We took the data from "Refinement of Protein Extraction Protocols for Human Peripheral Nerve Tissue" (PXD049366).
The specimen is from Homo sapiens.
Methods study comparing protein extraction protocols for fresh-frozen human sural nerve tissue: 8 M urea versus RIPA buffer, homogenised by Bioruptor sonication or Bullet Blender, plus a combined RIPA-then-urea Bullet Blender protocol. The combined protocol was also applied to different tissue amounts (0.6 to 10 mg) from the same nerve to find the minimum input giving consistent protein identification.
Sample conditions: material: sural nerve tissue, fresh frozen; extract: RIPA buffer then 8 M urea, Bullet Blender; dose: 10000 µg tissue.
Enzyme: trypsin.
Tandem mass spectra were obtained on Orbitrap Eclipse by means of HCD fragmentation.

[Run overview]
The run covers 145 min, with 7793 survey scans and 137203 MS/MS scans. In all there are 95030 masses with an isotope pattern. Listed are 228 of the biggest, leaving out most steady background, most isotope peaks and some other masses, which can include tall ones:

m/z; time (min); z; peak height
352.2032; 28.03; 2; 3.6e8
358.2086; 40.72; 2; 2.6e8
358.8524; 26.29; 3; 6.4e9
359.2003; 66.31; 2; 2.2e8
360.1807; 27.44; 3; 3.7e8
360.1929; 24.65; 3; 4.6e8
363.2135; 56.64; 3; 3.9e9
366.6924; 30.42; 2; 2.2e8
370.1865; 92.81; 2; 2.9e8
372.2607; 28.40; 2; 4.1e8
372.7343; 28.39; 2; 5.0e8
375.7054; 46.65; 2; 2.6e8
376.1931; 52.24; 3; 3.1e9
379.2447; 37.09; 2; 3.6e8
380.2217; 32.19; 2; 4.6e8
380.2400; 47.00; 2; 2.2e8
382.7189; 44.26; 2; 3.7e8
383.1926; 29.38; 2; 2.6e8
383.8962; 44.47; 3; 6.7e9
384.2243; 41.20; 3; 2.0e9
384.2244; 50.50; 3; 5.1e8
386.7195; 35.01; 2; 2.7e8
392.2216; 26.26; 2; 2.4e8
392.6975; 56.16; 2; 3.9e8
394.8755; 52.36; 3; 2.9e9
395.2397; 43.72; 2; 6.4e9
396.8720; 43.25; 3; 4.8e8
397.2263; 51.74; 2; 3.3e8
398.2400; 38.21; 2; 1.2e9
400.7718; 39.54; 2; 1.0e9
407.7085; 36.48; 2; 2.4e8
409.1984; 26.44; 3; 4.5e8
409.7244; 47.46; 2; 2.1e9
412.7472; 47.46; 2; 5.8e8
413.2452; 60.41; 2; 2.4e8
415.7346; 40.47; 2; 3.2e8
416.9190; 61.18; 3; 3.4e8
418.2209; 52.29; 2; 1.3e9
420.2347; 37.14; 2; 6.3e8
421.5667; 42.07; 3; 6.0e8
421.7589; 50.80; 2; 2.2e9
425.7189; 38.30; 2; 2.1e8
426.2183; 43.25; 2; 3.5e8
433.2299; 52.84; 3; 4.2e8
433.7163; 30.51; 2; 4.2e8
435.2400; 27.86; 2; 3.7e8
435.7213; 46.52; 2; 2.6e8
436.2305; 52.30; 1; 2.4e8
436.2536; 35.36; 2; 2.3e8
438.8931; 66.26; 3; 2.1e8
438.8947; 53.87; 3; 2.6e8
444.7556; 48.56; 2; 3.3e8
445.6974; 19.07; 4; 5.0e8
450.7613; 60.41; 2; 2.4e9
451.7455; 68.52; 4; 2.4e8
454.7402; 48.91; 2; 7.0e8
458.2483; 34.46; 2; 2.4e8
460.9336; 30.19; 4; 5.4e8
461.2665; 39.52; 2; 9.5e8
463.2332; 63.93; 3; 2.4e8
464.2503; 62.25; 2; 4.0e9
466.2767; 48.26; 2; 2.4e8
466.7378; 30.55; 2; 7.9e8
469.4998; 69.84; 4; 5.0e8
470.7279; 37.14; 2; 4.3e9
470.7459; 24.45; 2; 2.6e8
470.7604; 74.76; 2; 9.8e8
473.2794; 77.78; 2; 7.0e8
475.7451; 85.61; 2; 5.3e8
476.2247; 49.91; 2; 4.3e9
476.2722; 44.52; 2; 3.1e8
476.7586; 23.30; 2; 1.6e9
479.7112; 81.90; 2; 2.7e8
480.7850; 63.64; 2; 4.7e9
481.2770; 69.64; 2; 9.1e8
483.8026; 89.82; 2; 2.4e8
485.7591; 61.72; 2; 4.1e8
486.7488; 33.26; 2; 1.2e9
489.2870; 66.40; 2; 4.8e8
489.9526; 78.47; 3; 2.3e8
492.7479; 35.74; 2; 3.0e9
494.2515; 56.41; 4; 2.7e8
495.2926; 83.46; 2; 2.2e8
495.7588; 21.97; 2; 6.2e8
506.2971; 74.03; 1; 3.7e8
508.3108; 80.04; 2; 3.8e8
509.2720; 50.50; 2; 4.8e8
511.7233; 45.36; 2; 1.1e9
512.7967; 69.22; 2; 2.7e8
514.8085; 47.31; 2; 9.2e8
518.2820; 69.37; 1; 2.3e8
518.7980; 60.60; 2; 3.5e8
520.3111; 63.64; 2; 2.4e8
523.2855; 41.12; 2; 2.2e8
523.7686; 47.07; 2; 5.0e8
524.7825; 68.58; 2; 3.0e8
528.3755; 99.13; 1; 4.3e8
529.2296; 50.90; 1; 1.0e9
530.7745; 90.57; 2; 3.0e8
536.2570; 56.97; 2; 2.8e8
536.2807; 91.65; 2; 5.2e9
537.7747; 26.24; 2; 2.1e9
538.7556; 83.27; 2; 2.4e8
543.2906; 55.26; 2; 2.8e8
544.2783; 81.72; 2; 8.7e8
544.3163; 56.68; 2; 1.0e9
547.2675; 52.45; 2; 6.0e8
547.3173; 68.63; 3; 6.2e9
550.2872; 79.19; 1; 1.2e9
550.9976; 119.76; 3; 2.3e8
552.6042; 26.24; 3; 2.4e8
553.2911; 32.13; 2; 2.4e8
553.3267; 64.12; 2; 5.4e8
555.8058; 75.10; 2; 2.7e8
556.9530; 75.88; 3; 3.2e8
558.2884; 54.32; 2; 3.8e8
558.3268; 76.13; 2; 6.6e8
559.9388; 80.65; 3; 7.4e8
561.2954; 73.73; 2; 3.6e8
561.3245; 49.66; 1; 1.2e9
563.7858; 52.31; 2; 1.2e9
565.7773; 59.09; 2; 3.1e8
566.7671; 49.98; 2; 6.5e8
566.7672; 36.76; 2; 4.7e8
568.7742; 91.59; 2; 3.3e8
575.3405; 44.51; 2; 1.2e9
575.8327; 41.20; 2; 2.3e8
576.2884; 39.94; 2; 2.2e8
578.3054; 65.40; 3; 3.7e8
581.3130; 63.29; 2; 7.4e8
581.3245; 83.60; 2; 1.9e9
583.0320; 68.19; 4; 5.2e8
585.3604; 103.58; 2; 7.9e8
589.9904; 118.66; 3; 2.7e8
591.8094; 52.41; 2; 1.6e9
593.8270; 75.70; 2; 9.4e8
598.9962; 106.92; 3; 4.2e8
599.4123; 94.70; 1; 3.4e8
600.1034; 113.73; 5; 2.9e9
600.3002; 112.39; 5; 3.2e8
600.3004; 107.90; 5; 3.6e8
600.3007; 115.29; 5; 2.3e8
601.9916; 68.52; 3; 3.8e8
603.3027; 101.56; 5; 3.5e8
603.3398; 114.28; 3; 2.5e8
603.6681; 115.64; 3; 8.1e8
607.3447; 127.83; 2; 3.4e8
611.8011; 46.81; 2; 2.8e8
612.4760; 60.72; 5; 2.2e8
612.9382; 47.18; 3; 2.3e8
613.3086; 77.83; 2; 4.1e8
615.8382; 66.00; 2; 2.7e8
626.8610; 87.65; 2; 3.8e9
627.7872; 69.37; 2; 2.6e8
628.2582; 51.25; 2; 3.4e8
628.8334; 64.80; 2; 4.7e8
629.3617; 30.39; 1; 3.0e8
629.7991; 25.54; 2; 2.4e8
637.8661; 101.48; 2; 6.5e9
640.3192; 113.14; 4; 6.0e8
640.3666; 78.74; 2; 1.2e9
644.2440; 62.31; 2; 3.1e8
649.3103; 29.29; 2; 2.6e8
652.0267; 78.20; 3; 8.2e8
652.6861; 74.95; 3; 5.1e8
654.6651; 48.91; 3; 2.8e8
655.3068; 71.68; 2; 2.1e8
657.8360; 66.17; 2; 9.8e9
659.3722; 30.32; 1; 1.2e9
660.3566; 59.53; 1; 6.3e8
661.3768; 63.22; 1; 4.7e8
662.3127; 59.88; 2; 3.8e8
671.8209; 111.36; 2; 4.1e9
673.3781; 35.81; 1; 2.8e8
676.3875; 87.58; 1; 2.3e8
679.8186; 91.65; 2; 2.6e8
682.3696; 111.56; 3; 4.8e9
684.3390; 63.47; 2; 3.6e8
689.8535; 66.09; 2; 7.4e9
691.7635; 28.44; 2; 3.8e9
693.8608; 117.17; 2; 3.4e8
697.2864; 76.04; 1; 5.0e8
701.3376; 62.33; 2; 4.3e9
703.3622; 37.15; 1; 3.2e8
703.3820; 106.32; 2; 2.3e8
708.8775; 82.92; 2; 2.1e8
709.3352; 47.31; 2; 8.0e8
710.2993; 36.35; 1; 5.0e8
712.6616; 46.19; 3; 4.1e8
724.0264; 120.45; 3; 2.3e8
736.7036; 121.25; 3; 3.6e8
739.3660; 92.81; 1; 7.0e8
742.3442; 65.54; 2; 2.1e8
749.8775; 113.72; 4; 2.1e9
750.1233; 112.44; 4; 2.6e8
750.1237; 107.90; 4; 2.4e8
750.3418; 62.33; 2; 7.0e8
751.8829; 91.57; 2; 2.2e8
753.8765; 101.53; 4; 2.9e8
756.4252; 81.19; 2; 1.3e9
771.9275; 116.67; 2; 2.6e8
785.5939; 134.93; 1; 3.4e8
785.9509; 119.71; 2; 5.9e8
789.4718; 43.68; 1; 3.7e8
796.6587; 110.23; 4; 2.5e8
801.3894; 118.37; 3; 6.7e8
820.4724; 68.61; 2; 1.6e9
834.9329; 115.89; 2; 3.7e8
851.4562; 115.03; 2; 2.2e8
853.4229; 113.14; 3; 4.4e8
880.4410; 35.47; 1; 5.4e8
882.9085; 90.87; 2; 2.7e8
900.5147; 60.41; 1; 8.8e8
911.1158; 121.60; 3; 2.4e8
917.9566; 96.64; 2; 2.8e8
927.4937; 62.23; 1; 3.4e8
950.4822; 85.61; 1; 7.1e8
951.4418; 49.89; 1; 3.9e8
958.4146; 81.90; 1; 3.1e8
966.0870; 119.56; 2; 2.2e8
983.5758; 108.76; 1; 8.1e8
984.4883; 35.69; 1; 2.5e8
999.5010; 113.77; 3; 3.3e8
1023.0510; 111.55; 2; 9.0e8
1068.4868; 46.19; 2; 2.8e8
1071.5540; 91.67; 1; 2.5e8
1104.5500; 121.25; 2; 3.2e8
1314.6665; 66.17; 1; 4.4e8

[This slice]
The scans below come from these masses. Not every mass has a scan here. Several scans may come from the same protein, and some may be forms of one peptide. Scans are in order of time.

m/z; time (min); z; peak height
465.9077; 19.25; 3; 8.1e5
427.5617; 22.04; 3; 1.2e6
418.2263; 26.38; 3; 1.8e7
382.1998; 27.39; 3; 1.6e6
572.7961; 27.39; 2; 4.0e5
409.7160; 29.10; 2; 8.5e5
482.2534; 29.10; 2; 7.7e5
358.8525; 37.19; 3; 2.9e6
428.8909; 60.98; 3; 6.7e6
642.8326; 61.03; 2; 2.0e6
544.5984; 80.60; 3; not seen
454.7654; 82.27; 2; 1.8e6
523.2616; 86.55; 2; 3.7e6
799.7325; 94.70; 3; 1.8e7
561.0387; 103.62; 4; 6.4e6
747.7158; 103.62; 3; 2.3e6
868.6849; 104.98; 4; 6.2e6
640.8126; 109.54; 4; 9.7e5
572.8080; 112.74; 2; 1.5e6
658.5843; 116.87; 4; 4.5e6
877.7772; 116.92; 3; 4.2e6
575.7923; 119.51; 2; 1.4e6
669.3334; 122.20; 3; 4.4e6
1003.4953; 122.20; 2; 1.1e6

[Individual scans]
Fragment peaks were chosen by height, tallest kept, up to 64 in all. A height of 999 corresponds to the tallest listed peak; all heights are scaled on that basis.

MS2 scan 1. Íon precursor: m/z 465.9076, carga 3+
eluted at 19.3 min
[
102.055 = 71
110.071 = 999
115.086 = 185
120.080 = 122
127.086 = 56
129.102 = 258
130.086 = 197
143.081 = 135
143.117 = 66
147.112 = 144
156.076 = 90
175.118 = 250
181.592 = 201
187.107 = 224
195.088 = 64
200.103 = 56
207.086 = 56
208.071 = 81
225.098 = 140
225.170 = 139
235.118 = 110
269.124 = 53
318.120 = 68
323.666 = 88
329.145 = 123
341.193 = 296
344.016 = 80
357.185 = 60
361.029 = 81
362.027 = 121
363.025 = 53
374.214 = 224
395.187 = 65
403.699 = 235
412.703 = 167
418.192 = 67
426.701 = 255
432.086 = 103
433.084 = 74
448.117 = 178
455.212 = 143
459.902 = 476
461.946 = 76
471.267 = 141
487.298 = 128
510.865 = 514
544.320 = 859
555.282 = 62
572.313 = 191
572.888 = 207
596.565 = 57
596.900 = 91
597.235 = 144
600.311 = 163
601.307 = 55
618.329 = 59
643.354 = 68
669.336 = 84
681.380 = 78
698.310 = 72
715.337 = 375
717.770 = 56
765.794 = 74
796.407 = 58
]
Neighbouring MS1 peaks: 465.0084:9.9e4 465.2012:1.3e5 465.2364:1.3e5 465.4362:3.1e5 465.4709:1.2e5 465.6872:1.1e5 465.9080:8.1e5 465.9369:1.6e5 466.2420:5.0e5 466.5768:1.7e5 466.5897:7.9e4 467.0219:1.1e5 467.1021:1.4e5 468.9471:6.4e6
Suggested sequence: RLSNEN[Deamidated]HGIAQR - 99%
Source protein: Inter-alpha-trypsin inhibitor heavy chain H2 (ITIH2, P19823)
Fragment assignments:
102.055: imm. E
110.071: imm. H
127.086: b2-NH3^2
175.118: y1
195.088: internal HG
200.103: internal AQ
341.193: y6^2
357.185: y3-NH3
374.214: y3
418.192: b7-NH3^2
426.701: b7^2
455.212: b8^2
459.902: precursor-H2O^3
471.267: b4
487.298: y4
544.320: y5
572.313: a5
600.311: b5
681.380: y6
698.310: b6-NH3
715.337: b6
796.407: y7

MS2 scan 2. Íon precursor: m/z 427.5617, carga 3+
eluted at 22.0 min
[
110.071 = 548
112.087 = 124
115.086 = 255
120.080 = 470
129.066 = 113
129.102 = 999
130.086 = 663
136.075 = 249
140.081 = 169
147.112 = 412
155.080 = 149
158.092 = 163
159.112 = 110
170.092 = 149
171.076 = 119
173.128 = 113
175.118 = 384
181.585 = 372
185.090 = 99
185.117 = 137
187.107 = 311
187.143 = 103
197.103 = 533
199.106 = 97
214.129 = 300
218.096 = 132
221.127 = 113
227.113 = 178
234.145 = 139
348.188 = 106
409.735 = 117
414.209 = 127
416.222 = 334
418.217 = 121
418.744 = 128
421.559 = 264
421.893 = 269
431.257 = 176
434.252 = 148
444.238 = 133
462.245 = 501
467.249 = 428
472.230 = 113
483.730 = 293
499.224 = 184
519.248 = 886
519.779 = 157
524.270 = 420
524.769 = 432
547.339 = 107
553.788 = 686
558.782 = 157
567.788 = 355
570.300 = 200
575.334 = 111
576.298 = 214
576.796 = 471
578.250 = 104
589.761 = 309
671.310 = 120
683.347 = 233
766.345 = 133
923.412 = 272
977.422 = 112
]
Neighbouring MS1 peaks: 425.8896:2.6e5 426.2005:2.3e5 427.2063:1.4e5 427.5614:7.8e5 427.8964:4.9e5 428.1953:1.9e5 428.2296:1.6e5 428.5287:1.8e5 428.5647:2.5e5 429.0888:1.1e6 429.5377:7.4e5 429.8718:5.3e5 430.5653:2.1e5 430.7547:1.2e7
Suggested sequence: GRFTISRDNSK - 99%
Source protein: Immunoglobulin heavy variable 3-23 (IGHV3-23, P01764) (or a close relative)
Fragment assignments:
112.087: imm. R-NH3
120.080: imm. F
129.102: y1-H2O
130.086: y1-NH3
147.112: y1
197.103: b2-NH3
214.129: b2
234.145: y2
348.188: y3
409.735: b7^2
421.559: precursor-H2O^3
421.893: precursor-H2O^3 M+1
434.252: a4
444.238: b4-H2O
462.245: b4
467.249: b8^2
524.270: b9^2
524.769: b9^2 M+1
547.339: a5
558.782: b10-H2O^2
567.788: b10^2
575.334: b5

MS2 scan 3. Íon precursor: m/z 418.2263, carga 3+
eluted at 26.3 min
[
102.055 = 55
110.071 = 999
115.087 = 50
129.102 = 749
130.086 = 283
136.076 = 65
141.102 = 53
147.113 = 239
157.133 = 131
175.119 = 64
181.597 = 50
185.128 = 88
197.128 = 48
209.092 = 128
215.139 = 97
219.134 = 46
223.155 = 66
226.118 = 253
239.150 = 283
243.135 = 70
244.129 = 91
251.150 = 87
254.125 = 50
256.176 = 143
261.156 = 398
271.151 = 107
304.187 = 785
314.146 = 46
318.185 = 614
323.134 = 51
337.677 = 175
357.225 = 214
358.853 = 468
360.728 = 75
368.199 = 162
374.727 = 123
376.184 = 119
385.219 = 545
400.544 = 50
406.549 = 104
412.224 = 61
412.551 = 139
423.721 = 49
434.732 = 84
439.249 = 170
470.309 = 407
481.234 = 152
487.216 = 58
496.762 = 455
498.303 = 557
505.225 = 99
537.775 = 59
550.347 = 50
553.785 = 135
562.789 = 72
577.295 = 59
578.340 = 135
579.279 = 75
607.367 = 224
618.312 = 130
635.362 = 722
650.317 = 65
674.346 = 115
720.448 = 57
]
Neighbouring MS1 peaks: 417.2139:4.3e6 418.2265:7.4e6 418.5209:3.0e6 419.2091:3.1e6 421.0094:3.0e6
Suggested sequence: FDIELGRGAFK - 90%; alternatively FIDELGRGAFK - 5%
The order of two neighbouring residues is in doubt.
Source protein: Serine/threonine-protein kinase WNK3 (WNK3, Q9BYP7)
Fragment assignments (first sequence):
102.055: imm. E
129.102: y1-H2O
130.086: y1-NH3
147.113: y1
271.151: internal GRG
318.185: y6^2
374.727: y7^2
376.184: b3
412.224: precursor-H2O^3
412.551: precursor-NH3^3
439.249: y8^2
487.216: b4-H2O
505.225: b4
553.785: b10^2
578.340: y5
618.312: b5
635.362: y6

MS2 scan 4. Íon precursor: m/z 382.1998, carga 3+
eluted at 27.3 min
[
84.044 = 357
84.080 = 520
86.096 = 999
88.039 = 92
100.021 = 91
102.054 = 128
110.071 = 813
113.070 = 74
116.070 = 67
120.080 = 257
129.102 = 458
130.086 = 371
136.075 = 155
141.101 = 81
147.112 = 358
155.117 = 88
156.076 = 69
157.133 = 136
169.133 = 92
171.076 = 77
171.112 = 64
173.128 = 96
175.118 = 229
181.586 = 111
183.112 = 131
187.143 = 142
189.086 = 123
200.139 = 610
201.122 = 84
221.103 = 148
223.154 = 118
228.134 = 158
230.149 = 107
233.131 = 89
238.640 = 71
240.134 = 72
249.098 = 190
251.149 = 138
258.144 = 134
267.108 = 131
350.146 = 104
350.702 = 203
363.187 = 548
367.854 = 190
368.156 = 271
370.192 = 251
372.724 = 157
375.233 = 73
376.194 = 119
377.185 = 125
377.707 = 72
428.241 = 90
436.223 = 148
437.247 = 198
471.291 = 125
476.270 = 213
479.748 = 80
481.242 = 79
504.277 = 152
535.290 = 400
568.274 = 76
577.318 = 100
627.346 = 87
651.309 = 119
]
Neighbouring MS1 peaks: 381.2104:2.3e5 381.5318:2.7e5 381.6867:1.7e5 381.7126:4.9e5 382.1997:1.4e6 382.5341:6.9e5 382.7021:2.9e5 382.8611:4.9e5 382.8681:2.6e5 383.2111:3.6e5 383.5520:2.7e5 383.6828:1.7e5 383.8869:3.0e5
Suggested sequence: [Gln->pyro-Glu]-QKQEATESLK - 90%
Source protein: A-kinase anchor protein 9 (AKAP9, Q99996)
Fragment assignments:
84.044: a1
84.080: imm. K-NH3
86.096: imm. L/I
102.054: imm. E
129.102: y1-H2O
130.086: y1-NH3
147.112: y1
238.640: y4^2
240.134: b2
376.194: precursor-H2O^3
476.270: y4
568.274: b5
577.318: y5
651.309: b6-H2O

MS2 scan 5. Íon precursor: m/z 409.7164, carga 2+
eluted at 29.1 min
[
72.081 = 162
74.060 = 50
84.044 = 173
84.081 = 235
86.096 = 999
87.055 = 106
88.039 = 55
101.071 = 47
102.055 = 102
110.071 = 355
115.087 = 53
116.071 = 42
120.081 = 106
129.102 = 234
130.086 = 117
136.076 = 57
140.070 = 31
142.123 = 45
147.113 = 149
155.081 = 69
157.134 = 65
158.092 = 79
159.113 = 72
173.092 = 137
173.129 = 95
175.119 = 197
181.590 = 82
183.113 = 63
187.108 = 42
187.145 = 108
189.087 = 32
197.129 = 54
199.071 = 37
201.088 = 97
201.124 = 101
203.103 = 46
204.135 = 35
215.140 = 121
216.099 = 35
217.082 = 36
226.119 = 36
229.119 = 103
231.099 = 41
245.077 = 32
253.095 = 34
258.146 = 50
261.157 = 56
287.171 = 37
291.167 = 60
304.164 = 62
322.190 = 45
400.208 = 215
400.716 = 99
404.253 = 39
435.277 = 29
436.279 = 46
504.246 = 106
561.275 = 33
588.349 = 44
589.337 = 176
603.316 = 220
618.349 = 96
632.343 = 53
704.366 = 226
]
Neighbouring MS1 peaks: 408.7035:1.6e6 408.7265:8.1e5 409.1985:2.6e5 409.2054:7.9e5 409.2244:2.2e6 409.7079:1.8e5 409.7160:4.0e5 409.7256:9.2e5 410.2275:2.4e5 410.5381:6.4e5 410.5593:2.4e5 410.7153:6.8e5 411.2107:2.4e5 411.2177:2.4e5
Suggested sequence: AEDVLSGK - 70%
Source protein: Eukaryotic translation initiation factor 3 subunit F (EIF3F, O00303), if the peptide is right
Fragment assignments:
72.081: imm. V
84.044: imm. E-H2O
84.081: imm. K-NH3
86.096: imm. L/I
88.039: imm. D
102.055: imm. E
129.102: y1-H2O
130.086: y1-NH3
147.113: y1
173.092: a2
187.108: y2-NH3
201.088: b2
204.135: y2
258.146: internal LSG
291.167: y3
400.716: precursor-H2O^2
404.253: y4
618.349: y6

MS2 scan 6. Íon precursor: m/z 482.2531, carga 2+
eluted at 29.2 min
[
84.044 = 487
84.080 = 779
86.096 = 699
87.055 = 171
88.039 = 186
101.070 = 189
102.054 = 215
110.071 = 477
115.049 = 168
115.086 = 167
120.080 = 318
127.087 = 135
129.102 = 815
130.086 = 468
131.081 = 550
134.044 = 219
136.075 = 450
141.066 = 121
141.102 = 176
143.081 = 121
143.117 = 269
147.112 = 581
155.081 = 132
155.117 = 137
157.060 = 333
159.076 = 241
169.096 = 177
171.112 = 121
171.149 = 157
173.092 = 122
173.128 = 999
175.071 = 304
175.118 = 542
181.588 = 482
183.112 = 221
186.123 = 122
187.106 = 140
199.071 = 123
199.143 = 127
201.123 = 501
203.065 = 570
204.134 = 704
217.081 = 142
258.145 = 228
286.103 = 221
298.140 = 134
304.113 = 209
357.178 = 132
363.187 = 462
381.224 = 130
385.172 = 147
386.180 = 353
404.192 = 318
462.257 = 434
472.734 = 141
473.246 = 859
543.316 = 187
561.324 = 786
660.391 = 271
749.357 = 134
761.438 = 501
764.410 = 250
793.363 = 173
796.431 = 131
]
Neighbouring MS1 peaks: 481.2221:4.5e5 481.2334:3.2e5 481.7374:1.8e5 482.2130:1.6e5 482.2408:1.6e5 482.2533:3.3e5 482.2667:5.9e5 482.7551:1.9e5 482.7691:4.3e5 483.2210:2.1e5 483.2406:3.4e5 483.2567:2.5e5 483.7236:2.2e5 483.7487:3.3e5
Suggested sequence: SDTVVVSEK - 99%
Source protein: E3 UFM1-protein ligase 1 (UFL1, O94874)
Fragment assignments:
84.044: imm. E-H2O
84.080: imm. K-NH3
88.039: imm. D
102.054: imm. E
129.102: y1-H2O
130.086: y1-NH3
147.112: y1
175.071: a2
203.065: b2
258.145: y2-H2O
286.103: b3-H2O
304.113: b3
363.187: y3
381.224: y7^2
385.172: b4-H2O
462.257: y4
473.246: precursor-H2O^2
543.316: y5-H2O
561.324: y5
660.391: y6
761.438: y7

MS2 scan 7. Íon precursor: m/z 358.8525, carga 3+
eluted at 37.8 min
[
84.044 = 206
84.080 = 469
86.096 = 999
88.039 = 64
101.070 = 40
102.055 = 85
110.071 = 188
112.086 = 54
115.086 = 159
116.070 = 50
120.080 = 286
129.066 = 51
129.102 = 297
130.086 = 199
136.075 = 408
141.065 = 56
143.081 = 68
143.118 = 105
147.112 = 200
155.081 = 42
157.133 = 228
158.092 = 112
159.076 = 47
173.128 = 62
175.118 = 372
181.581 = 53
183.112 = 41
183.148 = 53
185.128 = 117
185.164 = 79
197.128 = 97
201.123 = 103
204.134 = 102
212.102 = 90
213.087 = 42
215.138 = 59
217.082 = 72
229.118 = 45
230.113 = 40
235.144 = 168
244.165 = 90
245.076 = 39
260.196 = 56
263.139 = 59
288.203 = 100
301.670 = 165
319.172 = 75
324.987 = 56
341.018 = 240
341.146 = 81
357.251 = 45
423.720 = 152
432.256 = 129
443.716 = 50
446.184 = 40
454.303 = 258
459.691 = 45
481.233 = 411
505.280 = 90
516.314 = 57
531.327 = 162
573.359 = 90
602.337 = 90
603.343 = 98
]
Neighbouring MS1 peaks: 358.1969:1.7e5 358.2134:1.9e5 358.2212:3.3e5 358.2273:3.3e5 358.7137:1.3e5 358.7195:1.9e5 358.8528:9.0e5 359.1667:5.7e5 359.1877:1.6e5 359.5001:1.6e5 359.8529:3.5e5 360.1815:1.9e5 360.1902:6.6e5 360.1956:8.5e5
Suggested sequence: LDAEDVIGSR - 99%
Source protein: Proliferation marker protein Ki-67 (MKI67, P46013)
Fragment assignments:
84.044: imm. E-H2O
86.096: imm. L/I
88.039: imm. D
102.055: imm. E
112.086: imm. R-NH3
158.092: y1-NH3
175.118: y1
201.123: a2
229.118: b2
319.172: y3
423.720: y8^2
432.256: y4
481.233: y9^2
531.327: y5

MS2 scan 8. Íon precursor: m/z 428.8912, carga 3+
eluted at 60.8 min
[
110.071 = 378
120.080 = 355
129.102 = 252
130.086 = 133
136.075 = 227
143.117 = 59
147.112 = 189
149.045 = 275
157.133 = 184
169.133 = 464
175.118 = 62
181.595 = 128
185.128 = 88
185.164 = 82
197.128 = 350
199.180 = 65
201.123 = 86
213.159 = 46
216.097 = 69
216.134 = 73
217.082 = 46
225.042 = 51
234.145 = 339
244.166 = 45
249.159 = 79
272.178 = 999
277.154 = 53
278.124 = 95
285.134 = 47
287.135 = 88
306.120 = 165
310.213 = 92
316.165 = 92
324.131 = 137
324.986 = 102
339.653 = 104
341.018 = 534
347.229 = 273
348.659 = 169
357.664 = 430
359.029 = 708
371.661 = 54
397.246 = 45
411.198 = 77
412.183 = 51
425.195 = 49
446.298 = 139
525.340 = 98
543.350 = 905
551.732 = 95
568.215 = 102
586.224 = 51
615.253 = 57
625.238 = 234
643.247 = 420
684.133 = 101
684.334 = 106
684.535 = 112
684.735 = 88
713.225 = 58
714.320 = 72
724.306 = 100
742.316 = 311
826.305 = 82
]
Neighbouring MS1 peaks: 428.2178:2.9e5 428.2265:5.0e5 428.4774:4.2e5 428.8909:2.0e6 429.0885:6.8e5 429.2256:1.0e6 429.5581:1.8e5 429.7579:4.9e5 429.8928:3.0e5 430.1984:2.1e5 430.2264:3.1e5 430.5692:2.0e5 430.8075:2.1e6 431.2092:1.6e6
Suggested sequence: EGHFDGVPVISK - 99%
Source protein: Inter-alpha-trypsin inhibitor heavy chain H2 (ITIH2, P19823)
Fragment assignments:
110.071: imm. H
120.080: imm. F
129.102: y1-H2O
130.086: y1-NH3
147.112: y1
169.133: internal VP-CO
185.164: internal VI-CO
197.128: internal VP
201.123: internal IS
213.159: internal VI
216.134: y2-H2O
234.145: y2
272.178: y5^2
285.134: internal HF
306.120: b3-H2O
310.213: internal PVI
324.131: b3
347.229: y3
371.661: b7^2
397.246: internal PVIS
446.298: y4
525.340: y5-H2O
543.350: y5
568.215: b5-H2O
586.224: b5
615.253: a6
625.238: b6-H2O
643.247: b6
714.320: a7
724.306: b7-H2O
742.316: b7

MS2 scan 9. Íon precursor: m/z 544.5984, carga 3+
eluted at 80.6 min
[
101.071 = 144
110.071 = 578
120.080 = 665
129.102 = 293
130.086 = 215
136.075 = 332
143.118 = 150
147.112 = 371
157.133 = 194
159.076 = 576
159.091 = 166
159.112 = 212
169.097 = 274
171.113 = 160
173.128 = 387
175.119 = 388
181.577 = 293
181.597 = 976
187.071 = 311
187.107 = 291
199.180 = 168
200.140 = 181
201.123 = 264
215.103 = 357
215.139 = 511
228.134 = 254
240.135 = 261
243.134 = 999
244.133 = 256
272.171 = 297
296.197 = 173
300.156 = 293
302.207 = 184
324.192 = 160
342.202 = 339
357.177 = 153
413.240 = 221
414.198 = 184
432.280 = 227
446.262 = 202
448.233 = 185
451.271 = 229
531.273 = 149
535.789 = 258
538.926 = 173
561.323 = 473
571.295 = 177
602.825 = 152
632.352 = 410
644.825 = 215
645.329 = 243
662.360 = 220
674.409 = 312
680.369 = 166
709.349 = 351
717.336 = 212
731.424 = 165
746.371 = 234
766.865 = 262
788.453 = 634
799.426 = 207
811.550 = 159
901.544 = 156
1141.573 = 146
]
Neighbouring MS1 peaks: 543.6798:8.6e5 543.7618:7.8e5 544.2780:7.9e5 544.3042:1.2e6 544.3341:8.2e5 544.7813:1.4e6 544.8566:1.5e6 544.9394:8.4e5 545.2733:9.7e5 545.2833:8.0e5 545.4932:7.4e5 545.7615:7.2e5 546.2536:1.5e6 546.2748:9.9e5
Suggested sequence: VDEFDNLHQYVPR - 99%
Source protein: Vitrin (VIT, Q6UXI7)
Fragment assignments:
101.071: imm. Q
110.071: imm. H
120.080: imm. F
136.075: imm. Y
175.119: y1
187.107: a2
215.103: b2
272.171: y2
538.926: precursor-NH3^3
571.295: y9^2
644.825: y10^2
645.329: y5-NH3
662.360: y5
709.349: y11^2
766.865: y12^2
799.426: y6
1141.573: y9

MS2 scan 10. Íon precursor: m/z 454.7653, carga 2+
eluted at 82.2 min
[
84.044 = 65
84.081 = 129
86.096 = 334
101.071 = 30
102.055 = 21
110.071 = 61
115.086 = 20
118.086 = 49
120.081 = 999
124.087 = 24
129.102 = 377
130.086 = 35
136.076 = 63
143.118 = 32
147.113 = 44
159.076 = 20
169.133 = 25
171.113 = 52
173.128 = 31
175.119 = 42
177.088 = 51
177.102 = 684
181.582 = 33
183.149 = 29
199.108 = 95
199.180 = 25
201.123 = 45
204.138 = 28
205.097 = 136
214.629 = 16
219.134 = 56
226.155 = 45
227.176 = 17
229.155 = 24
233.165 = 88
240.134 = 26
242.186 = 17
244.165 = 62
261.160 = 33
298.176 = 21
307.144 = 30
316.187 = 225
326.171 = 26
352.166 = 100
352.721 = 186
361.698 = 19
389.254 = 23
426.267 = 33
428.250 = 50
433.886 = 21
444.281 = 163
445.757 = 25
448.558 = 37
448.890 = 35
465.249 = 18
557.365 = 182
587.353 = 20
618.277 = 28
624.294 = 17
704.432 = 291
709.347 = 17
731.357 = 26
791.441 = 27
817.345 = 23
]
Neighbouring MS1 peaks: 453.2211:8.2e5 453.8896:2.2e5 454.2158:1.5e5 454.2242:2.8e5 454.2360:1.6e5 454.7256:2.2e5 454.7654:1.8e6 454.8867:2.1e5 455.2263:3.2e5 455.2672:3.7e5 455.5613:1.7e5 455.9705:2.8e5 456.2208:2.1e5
Suggested sequence: GFFIKPTV - 99%
Source protein: Aldehyde dehydrogenase X, mitochondrial (ALDH1B1, P30837)
Fragment assignments:
84.081: imm. K-NH3
86.096: imm. L/I
118.086: y1
120.081: imm. F
171.113: internal PT-CO
177.102: a2
199.108: internal PT
201.123: y2-H2O
205.097: b2
219.134: y2
226.155: internal KP
233.165: internal FI-CO
242.186: internal IK
261.160: internal FI
298.176: y3-H2O
316.187: y3
352.166: b3
352.721: y6^2
389.254: internal FIK
426.267: y4-H2O
444.281: y4
445.757: precursor-H2O^2
465.249: b4
557.365: y5
704.432: y6
791.441: b7

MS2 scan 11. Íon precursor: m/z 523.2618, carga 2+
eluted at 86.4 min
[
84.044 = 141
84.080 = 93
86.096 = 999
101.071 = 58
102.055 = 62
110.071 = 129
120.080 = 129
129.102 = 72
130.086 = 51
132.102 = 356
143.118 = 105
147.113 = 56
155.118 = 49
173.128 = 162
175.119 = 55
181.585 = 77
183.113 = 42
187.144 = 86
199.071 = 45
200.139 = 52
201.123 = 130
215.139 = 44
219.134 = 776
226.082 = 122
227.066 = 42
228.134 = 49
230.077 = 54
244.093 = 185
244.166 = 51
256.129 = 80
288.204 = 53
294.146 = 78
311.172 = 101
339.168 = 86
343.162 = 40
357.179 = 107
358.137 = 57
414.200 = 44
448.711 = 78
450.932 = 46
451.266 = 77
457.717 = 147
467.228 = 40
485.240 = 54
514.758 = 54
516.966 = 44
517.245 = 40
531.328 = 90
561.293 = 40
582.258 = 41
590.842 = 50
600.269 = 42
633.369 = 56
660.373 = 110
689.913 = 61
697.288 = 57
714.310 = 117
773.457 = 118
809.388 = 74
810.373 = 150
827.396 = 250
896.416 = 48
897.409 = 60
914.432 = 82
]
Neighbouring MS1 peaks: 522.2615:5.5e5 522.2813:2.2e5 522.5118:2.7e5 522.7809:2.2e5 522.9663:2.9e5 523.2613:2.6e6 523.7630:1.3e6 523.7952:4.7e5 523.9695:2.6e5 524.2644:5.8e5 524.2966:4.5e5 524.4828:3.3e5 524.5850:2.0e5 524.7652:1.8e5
Suggested sequence: ENIQDNISL - 99%
Source protein: Inter-alpha-trypsin inhibitor heavy chain H2 (ITIH2, P19823)
Fragment assignments:
84.044: imm. E-H2O
86.096: imm. L/I
101.071: imm. Q
102.055: a1
132.102: y1
200.139: internal NI-CO
201.123: y2-H2O
219.134: y2
226.082: b2-H2O
227.066: b2-NH3
228.134: internal NI
230.077: internal DN
244.093: b2
339.168: b3-H2O
343.162: internal DNI
357.179: b3
358.137: internal QDN
467.228: b4-H2O
485.240: b4
514.758: precursor-NH3^2
561.293: y5
582.258: b5-H2O
600.269: b5
697.288: b6-NH3
714.310: b6
809.388: b7-H2O
810.373: b7-NH3
827.396: b7
896.416: b8-H2O
897.409: b8-NH3
914.432: b8

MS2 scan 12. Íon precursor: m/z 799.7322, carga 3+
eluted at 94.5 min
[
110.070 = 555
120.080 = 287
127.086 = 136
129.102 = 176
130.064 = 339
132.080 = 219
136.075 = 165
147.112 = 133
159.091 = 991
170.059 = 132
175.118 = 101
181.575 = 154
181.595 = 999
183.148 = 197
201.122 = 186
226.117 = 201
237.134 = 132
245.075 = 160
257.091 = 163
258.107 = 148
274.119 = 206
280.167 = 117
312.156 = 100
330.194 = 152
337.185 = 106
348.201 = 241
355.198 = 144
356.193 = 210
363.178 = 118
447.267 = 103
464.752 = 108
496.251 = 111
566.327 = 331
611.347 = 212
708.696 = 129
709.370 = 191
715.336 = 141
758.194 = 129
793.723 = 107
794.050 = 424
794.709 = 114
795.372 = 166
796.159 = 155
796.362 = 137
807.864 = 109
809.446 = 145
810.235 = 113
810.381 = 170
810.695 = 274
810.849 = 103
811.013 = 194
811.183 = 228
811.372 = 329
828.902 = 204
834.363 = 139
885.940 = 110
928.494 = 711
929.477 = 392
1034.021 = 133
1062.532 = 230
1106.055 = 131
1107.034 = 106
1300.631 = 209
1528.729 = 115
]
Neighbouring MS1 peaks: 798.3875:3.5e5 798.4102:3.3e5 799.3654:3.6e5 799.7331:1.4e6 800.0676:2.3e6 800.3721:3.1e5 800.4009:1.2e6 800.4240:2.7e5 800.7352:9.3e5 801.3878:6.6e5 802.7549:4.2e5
Suggested sequence: WSGPLSLQEVDEQPQHPLHVT - 90%
Source protein: Phosphatidylethanolamine-binding protein 1 (PEBP1, P30086)
Fragment assignments:
110.070: imm. H
159.091: imm. W
201.122: y2-H2O
274.119: b2
348.201: internal HPL
355.198: internal SGPL
356.193: y3
363.178: internal PQH
447.267: internal PLHV
464.752: y8^2
566.327: y5
708.696: y19^3
793.723: precursor-H2O^3
794.050: precursor-NH3^3
828.902: y14^2
928.494: y8
1034.021: y18^2
1062.532: y19^2
1106.055: y20^2
1300.631: y11
1528.729: y13

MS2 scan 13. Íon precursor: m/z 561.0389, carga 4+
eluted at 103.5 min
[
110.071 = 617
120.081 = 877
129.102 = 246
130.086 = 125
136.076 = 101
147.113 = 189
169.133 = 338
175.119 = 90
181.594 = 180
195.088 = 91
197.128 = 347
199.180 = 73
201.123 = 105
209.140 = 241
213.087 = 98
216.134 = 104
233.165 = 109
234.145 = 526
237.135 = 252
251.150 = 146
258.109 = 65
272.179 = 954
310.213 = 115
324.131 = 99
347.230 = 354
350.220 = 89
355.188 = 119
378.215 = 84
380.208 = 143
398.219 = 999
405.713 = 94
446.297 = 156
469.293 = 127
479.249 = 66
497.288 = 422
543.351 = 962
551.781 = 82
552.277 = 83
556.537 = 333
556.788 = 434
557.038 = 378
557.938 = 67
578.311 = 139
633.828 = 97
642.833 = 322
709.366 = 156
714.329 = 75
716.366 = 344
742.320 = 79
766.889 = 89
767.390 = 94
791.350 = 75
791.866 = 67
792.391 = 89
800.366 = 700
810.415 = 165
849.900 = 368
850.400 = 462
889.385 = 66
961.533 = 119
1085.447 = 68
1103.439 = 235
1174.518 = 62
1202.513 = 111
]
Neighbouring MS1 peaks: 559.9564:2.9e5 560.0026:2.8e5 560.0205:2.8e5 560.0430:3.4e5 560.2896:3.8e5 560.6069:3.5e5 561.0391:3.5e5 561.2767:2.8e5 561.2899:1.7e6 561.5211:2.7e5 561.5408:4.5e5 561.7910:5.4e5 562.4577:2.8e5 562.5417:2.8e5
Against scan 8, the neutral mass is about 956.47 Da heavier. Shared peaks include that scan's y1, y2, y3, y4, y5 and y5^2. Shifted by that mass, divided by the ion's charge: scan 8's b7^2 to 849.900 (b15^2 here).
Suggested sequence: FLHVPDTFEGHFDGVPVISK - 99%
Source protein: Inter-alpha-trypsin inhibitor heavy chain H2 (ITIH2, P19823)
Fragment assignments:
110.071: imm. H
120.081: imm. F
129.102: y1-H2O
130.086: y1-NH3
147.113: y1
169.133: internal VP-CO
195.088: internal GH
197.128: internal VP
201.123: internal IS
209.140: internal HV-CO
213.087: internal PD
216.134: y2-H2O
233.165: a2
234.145: y2
237.135: internal HV
251.150: internal LH
272.179: y5^2
310.213: internal PVI
324.131: internal EGH
347.230: y3
350.220: y7^2
355.188: b6^2
380.208: b3-H2O
398.219: b3
405.713: b7^2
446.297: y4
469.293: a4
479.249: b8^2
497.288: b4
543.351: y5
556.537: precursor-H2O^4
556.788: precursor-NH3^4
557.038: precursor-NH3^4 M+1
578.311: y11^2
633.828: y12-H2O^2
642.833: y12^2
709.366: b6
716.366: y13^2
766.889: y14^2
767.390: y14^2 M+1
800.366: b14^2
810.415: b7
849.900: b15^2
850.400: b15^2 M+1
961.533: y9

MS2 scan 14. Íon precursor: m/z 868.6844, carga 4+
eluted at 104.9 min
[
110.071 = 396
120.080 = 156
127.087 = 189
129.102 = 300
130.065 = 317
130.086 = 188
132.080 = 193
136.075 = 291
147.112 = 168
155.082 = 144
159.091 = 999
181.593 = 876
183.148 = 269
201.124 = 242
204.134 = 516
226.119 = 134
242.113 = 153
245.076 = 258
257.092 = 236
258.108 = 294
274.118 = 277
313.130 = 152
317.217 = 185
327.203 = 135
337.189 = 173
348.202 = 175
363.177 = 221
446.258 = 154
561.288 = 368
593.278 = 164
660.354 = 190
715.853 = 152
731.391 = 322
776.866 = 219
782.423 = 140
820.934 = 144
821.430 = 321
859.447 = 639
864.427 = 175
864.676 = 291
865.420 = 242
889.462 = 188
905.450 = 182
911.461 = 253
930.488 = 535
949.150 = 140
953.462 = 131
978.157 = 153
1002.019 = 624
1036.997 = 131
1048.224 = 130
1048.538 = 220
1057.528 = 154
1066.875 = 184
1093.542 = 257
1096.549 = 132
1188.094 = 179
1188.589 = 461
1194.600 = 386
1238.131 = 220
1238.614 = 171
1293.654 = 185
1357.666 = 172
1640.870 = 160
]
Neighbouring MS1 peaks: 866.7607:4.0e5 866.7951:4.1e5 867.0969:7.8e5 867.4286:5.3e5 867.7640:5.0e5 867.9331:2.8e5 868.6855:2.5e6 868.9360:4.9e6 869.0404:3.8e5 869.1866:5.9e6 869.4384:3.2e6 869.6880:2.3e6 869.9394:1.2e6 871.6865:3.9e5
Against scan 12, the neutral mass is about 1074.53 Da heavier. The peaks in common include scan 12's b2. Moved by the same mass, divided by the ion's charge: that scan's y5 to 1640.870 (y16 here), y8^2 to 1002.019 (y19^2 here), y19^3 to 1066.875 (y30^3 here).
Suggested sequence: WSGPLSLQEVDEQPQHPLHVTYAGAAVDELGK - 99%
Source protein: Phosphatidylethanolamine-binding protein 1 (PEBP1, P30086)
Fragment assignments:
110.071: imm. H
127.087: internal GP-CO
129.102: y1-H2O
130.086: y1-NH3
136.075: imm. Y
147.112: y1
155.082: internal GP
159.091: imm. W
201.124: internal LS
204.134: y2
226.119: internal QP
242.113: internal SGP
245.076: internal DE
258.108: internal QE
274.118: b2
313.130: b3-H2O
317.217: y3
348.202: internal HPL
363.177: internal PQH
446.258: y4
561.288: y5
660.354: y6
731.391: y7
820.934: y16^2
859.447: y9
864.427: precursor-NH3^4
864.676: precursor-NH3^4 M+1
889.462: y17^2
930.488: y10
1002.019: y19^2
1057.528: y20-NH3^2
1066.875: y30^3
1093.542: y11
1188.094: y22^2
1188.589: y22^2 M+1
1194.600: y12
1293.654: y13
1357.666: y25-NH3^2
1640.870: y16

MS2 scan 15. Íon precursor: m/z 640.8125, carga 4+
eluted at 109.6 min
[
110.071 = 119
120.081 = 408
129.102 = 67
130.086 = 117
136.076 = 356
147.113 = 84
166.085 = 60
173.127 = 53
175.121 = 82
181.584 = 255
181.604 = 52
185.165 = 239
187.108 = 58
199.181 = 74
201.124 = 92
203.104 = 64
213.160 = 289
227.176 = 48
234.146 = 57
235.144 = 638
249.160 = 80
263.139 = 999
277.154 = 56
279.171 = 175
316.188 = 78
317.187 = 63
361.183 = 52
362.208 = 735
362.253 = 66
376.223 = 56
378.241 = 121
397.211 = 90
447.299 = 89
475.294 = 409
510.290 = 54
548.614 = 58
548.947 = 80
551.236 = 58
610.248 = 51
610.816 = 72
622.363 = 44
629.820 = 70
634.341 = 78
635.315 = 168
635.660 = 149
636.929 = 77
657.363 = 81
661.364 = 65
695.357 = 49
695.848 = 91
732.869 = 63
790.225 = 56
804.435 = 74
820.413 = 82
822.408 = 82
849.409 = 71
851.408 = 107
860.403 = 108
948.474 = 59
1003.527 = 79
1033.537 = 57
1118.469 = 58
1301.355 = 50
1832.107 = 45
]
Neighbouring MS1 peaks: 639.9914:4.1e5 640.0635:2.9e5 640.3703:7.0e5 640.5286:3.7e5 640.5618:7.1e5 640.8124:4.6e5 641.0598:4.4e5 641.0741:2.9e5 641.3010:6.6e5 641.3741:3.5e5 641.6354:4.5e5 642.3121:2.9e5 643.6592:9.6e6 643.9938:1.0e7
Suggested sequence: no peptide assigned

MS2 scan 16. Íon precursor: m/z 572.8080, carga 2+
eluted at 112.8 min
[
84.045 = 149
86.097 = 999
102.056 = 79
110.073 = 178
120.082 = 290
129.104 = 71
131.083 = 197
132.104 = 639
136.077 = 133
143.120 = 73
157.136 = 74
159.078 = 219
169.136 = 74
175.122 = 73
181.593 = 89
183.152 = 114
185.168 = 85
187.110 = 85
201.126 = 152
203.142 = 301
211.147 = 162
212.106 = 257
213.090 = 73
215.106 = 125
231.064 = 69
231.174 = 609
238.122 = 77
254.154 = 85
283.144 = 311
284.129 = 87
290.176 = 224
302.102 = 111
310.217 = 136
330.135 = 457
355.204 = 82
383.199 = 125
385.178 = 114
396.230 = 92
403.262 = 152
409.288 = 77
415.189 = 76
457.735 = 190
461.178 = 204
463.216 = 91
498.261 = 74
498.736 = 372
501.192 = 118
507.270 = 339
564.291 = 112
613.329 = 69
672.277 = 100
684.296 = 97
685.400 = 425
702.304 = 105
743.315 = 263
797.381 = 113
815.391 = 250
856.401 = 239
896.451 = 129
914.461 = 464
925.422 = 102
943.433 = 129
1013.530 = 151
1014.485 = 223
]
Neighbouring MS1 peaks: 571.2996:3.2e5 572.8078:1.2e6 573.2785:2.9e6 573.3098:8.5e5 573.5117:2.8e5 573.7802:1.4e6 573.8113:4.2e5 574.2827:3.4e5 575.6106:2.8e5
Suggested sequence: ETAVDGELVVL - 85%
Source protein: Inter-alpha-trypsin inhibitor heavy chain H2 (ITIH2, P19823)
Fragment assignments:
84.045: imm. E-H2O
86.097: imm. L/I
102.056: a1
132.104: y1
213.090: b2-H2O
231.174: y2
284.129: b3-H2O
302.102: internal DGE
383.199: b4-H2O
415.189: internal DGEL
684.296: b7-H2O
702.304: b7
797.381: b8-H2O
815.391: b8
896.451: b9-H2O
914.461: b9
1013.530: b10

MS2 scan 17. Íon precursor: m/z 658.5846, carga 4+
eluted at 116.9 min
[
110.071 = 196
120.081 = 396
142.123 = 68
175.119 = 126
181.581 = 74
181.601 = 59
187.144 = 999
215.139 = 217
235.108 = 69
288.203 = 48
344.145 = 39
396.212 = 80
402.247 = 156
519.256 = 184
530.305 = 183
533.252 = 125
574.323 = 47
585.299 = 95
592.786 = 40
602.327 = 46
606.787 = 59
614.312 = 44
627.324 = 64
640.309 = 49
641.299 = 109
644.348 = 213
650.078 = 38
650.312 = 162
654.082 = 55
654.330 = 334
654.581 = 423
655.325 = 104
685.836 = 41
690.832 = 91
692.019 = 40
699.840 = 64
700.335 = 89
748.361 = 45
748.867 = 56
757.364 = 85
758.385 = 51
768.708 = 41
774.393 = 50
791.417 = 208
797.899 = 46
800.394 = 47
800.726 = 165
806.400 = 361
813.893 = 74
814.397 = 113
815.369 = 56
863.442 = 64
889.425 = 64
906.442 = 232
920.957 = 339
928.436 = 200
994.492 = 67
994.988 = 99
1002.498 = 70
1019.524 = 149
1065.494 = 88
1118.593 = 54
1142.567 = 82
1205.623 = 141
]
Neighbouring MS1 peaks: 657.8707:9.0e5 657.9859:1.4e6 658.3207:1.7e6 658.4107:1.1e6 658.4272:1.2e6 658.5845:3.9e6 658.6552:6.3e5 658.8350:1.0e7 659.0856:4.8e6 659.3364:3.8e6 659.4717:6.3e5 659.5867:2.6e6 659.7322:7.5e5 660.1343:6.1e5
Suggested sequence: TILDDLRAEDHFSVIDFNQNIR - 99%
Source protein: Inter-alpha-trypsin inhibitor heavy chain H2 (ITIH2, P19823)
Fragment assignments:
110.071: imm. H
120.081: imm. F
175.119: y1
187.144: a2
215.139: b2
235.108: internal FS
288.203: y2
344.145: internal LDD
396.212: y6^2
402.247: y3
530.305: y4
614.312: b16^3
627.324: y5-NH3
644.348: y5
654.082: precursor-H2O^4
654.330: y16^3
692.019: y17^3
748.361: b13-H2O^2
748.867: b13-H2O^2 M+1
757.364: b13^2
768.708: y19^3
774.393: y6-NH3
791.417: y6
797.899: b14-H2O^2
806.400: y20^3
863.442: b15^2
889.425: y7-NH3
906.442: y7
920.957: b16^2
994.492: b17^2
994.988: b17^2 M+1
1002.498: y8-NH3
1019.524: y8
1118.593: y9
1142.567: b10
1205.623: y10

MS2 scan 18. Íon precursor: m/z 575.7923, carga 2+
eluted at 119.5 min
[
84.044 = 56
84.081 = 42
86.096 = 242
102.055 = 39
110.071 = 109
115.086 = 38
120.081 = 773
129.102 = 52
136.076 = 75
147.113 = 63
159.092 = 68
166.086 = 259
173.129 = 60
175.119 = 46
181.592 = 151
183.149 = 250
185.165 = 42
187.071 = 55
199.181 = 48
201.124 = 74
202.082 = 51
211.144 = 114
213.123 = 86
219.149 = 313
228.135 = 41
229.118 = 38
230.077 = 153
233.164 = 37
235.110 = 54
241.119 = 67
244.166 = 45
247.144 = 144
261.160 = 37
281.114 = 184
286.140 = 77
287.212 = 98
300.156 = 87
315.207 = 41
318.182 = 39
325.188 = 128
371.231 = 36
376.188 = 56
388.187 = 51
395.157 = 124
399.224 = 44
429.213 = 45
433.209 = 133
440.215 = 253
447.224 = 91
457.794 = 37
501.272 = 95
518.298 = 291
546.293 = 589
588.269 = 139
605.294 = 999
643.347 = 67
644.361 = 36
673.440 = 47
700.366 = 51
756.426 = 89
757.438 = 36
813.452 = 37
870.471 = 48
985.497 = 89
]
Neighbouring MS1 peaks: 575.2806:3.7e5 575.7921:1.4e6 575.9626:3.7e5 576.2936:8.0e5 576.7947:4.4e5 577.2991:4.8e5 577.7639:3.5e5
Suggested sequence: FVEGLPINDF - 99%
Source protein: Malate dehydrogenase, cytoplasmic (MDH1, P40925)
Fragment assignments:
84.044: imm. E-H2O
86.096: imm. L/I
102.055: imm. E
120.081: imm. F
166.086: y1
183.149: internal LP-CO
187.071: internal EG
201.124: internal VE-CO
202.082: internal ND-CO
211.144: internal LP
219.149: a2
228.135: internal IN
229.118: internal VE
230.077: internal ND
247.144: b2
281.114: y2
286.140: internal VEG
300.156: internal EGL
325.188: internal PIN
376.188: b3
395.157: y3
399.224: internal VEGL
433.209: b4
440.215: internal PIND
518.298: a5
546.293: b5
588.269: y5-NH3
605.294: y5
643.347: b6
700.366: y6-H2O
756.426: b7
870.471: b8
985.497: b9

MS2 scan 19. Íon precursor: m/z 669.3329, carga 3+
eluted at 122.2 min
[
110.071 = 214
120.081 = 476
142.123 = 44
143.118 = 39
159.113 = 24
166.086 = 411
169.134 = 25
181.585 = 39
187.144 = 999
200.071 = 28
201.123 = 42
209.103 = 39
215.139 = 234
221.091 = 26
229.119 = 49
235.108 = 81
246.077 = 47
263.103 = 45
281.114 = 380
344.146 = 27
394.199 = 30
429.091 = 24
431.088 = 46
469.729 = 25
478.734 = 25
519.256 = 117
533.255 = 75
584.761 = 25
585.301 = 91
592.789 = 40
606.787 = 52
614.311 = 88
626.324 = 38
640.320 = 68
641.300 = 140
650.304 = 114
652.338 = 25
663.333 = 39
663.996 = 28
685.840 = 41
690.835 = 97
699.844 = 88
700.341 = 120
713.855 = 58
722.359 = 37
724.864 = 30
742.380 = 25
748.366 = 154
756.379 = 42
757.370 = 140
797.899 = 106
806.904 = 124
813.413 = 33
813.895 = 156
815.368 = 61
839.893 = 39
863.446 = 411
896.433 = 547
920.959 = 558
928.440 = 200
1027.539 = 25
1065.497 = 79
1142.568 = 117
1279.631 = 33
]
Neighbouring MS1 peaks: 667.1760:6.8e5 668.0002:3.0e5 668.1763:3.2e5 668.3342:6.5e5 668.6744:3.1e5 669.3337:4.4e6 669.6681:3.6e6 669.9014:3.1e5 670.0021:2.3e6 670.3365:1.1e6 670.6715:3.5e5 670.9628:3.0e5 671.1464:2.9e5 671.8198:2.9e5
Relative to scan 17, the neutral mass is about 625.33 Da lighter. The peaks in common include that scan's b2, b10, b13^2, b15^2 and b16^2. Moved by the same mass: that scan's y6 to 166.086 (y1 here), y7 to 281.114 (y2 here), y8 to 394.199 (y3 here).
Suggested sequence: TILDDLRAEDHFSVIDF - 99%
Source protein: Inter-alpha-trypsin inhibitor heavy chain H2 (ITIH2, P19823)
Fragment assignments:
110.071: imm. H
120.081: imm. F
166.086: y1
187.144: a2
201.123: internal LD-CO
215.139: b2
229.119: internal LD
235.108: internal FS
263.103: y2-H2O
281.114: y2
344.146: internal LDD
394.199: y3
640.320: b11^2
663.333: precursor-H2O^3
713.855: b12^2
724.864: y12^2
748.366: b13-H2O^2
757.370: b13^2
797.899: b14-H2O^2
806.904: b14^2
839.893: y14^2
863.446: b15^2
896.433: y15^2
920.959: b16^2
1027.539: b9
1142.568: b10
1279.631: b11

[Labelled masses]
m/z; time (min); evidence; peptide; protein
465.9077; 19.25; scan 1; RLSNEN[Deamidated]HGIAQR; ITIH2
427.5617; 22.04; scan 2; GRFTISRDNSK; IGHV3-23 (or a close relative)
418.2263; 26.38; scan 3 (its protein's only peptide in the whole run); FDIELGRGAFK; WNK3 (rests on one peptide)
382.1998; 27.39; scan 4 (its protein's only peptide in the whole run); [Gln->pyro-Glu]-QKQEATESLK; AKAP9 (rests on one peptide)
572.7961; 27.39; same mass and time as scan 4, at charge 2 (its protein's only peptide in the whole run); [Gln->pyro-Glu]-QKQEATESLK; AKAP9 (rests on one peptide)
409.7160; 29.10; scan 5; AEDVLSGK (uncertain); EIF3F, if the peptide is right
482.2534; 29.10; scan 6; SDTVVVSEK; UFL1
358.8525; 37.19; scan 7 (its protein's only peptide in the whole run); LDAEDVIGSR; MKI67 (rests on one peptide)
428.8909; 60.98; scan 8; EGHFDGVPVISK; ITIH2
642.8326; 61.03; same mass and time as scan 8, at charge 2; EGHFDGVPVISK; ITIH2
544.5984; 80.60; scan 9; VDEFDNLHQYVPR; VIT
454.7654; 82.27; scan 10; GFFIKPTV; ALDH1B1
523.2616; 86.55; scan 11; ENIQDNISL; ITIH2
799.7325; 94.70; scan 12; WSGPLSLQEVDEQPQHPLHVT; PEBP1
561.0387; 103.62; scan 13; FLHVPDTFEGHFDGVPVISK; ITIH2
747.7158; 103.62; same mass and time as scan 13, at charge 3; FLHVPDTFEGHFDGVPVISK; ITIH2
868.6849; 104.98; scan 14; WSGPLSLQEVDEQPQHPLHVTYAGAAVDELGK; PEBP1
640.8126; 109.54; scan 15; unknown; -
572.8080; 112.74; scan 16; ETAVDGELVVL; ITIH2
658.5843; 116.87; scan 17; TILDDLRAEDHFSVIDFNQNIR; ITIH2
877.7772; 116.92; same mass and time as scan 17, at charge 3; TILDDLRAEDHFSVIDFNQNIR; ITIH2
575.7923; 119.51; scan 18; FVEGLPINDF; MDH1
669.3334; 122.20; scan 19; TILDDLRAEDHFSVIDF; ITIH2
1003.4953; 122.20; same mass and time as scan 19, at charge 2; TILDDLRAEDHFSVIDF; ITIH2

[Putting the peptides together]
- Scans 1, 8, 11, 13, 16, 17 and 19: 7 peptides of Inter-alpha-trypsin inhibitor heavy chain H2 (ITIH2, P19823). These scans cover residues 223-242, 266-276, 335-356, 440-448 and 464-475 of its 946 residues.
- Scans 12 and 14: 2 peptides of Phosphatidylethanolamine-binding protein 1 (PEBP1, P30086). These scans cover residues 8-39 of its 187 residues.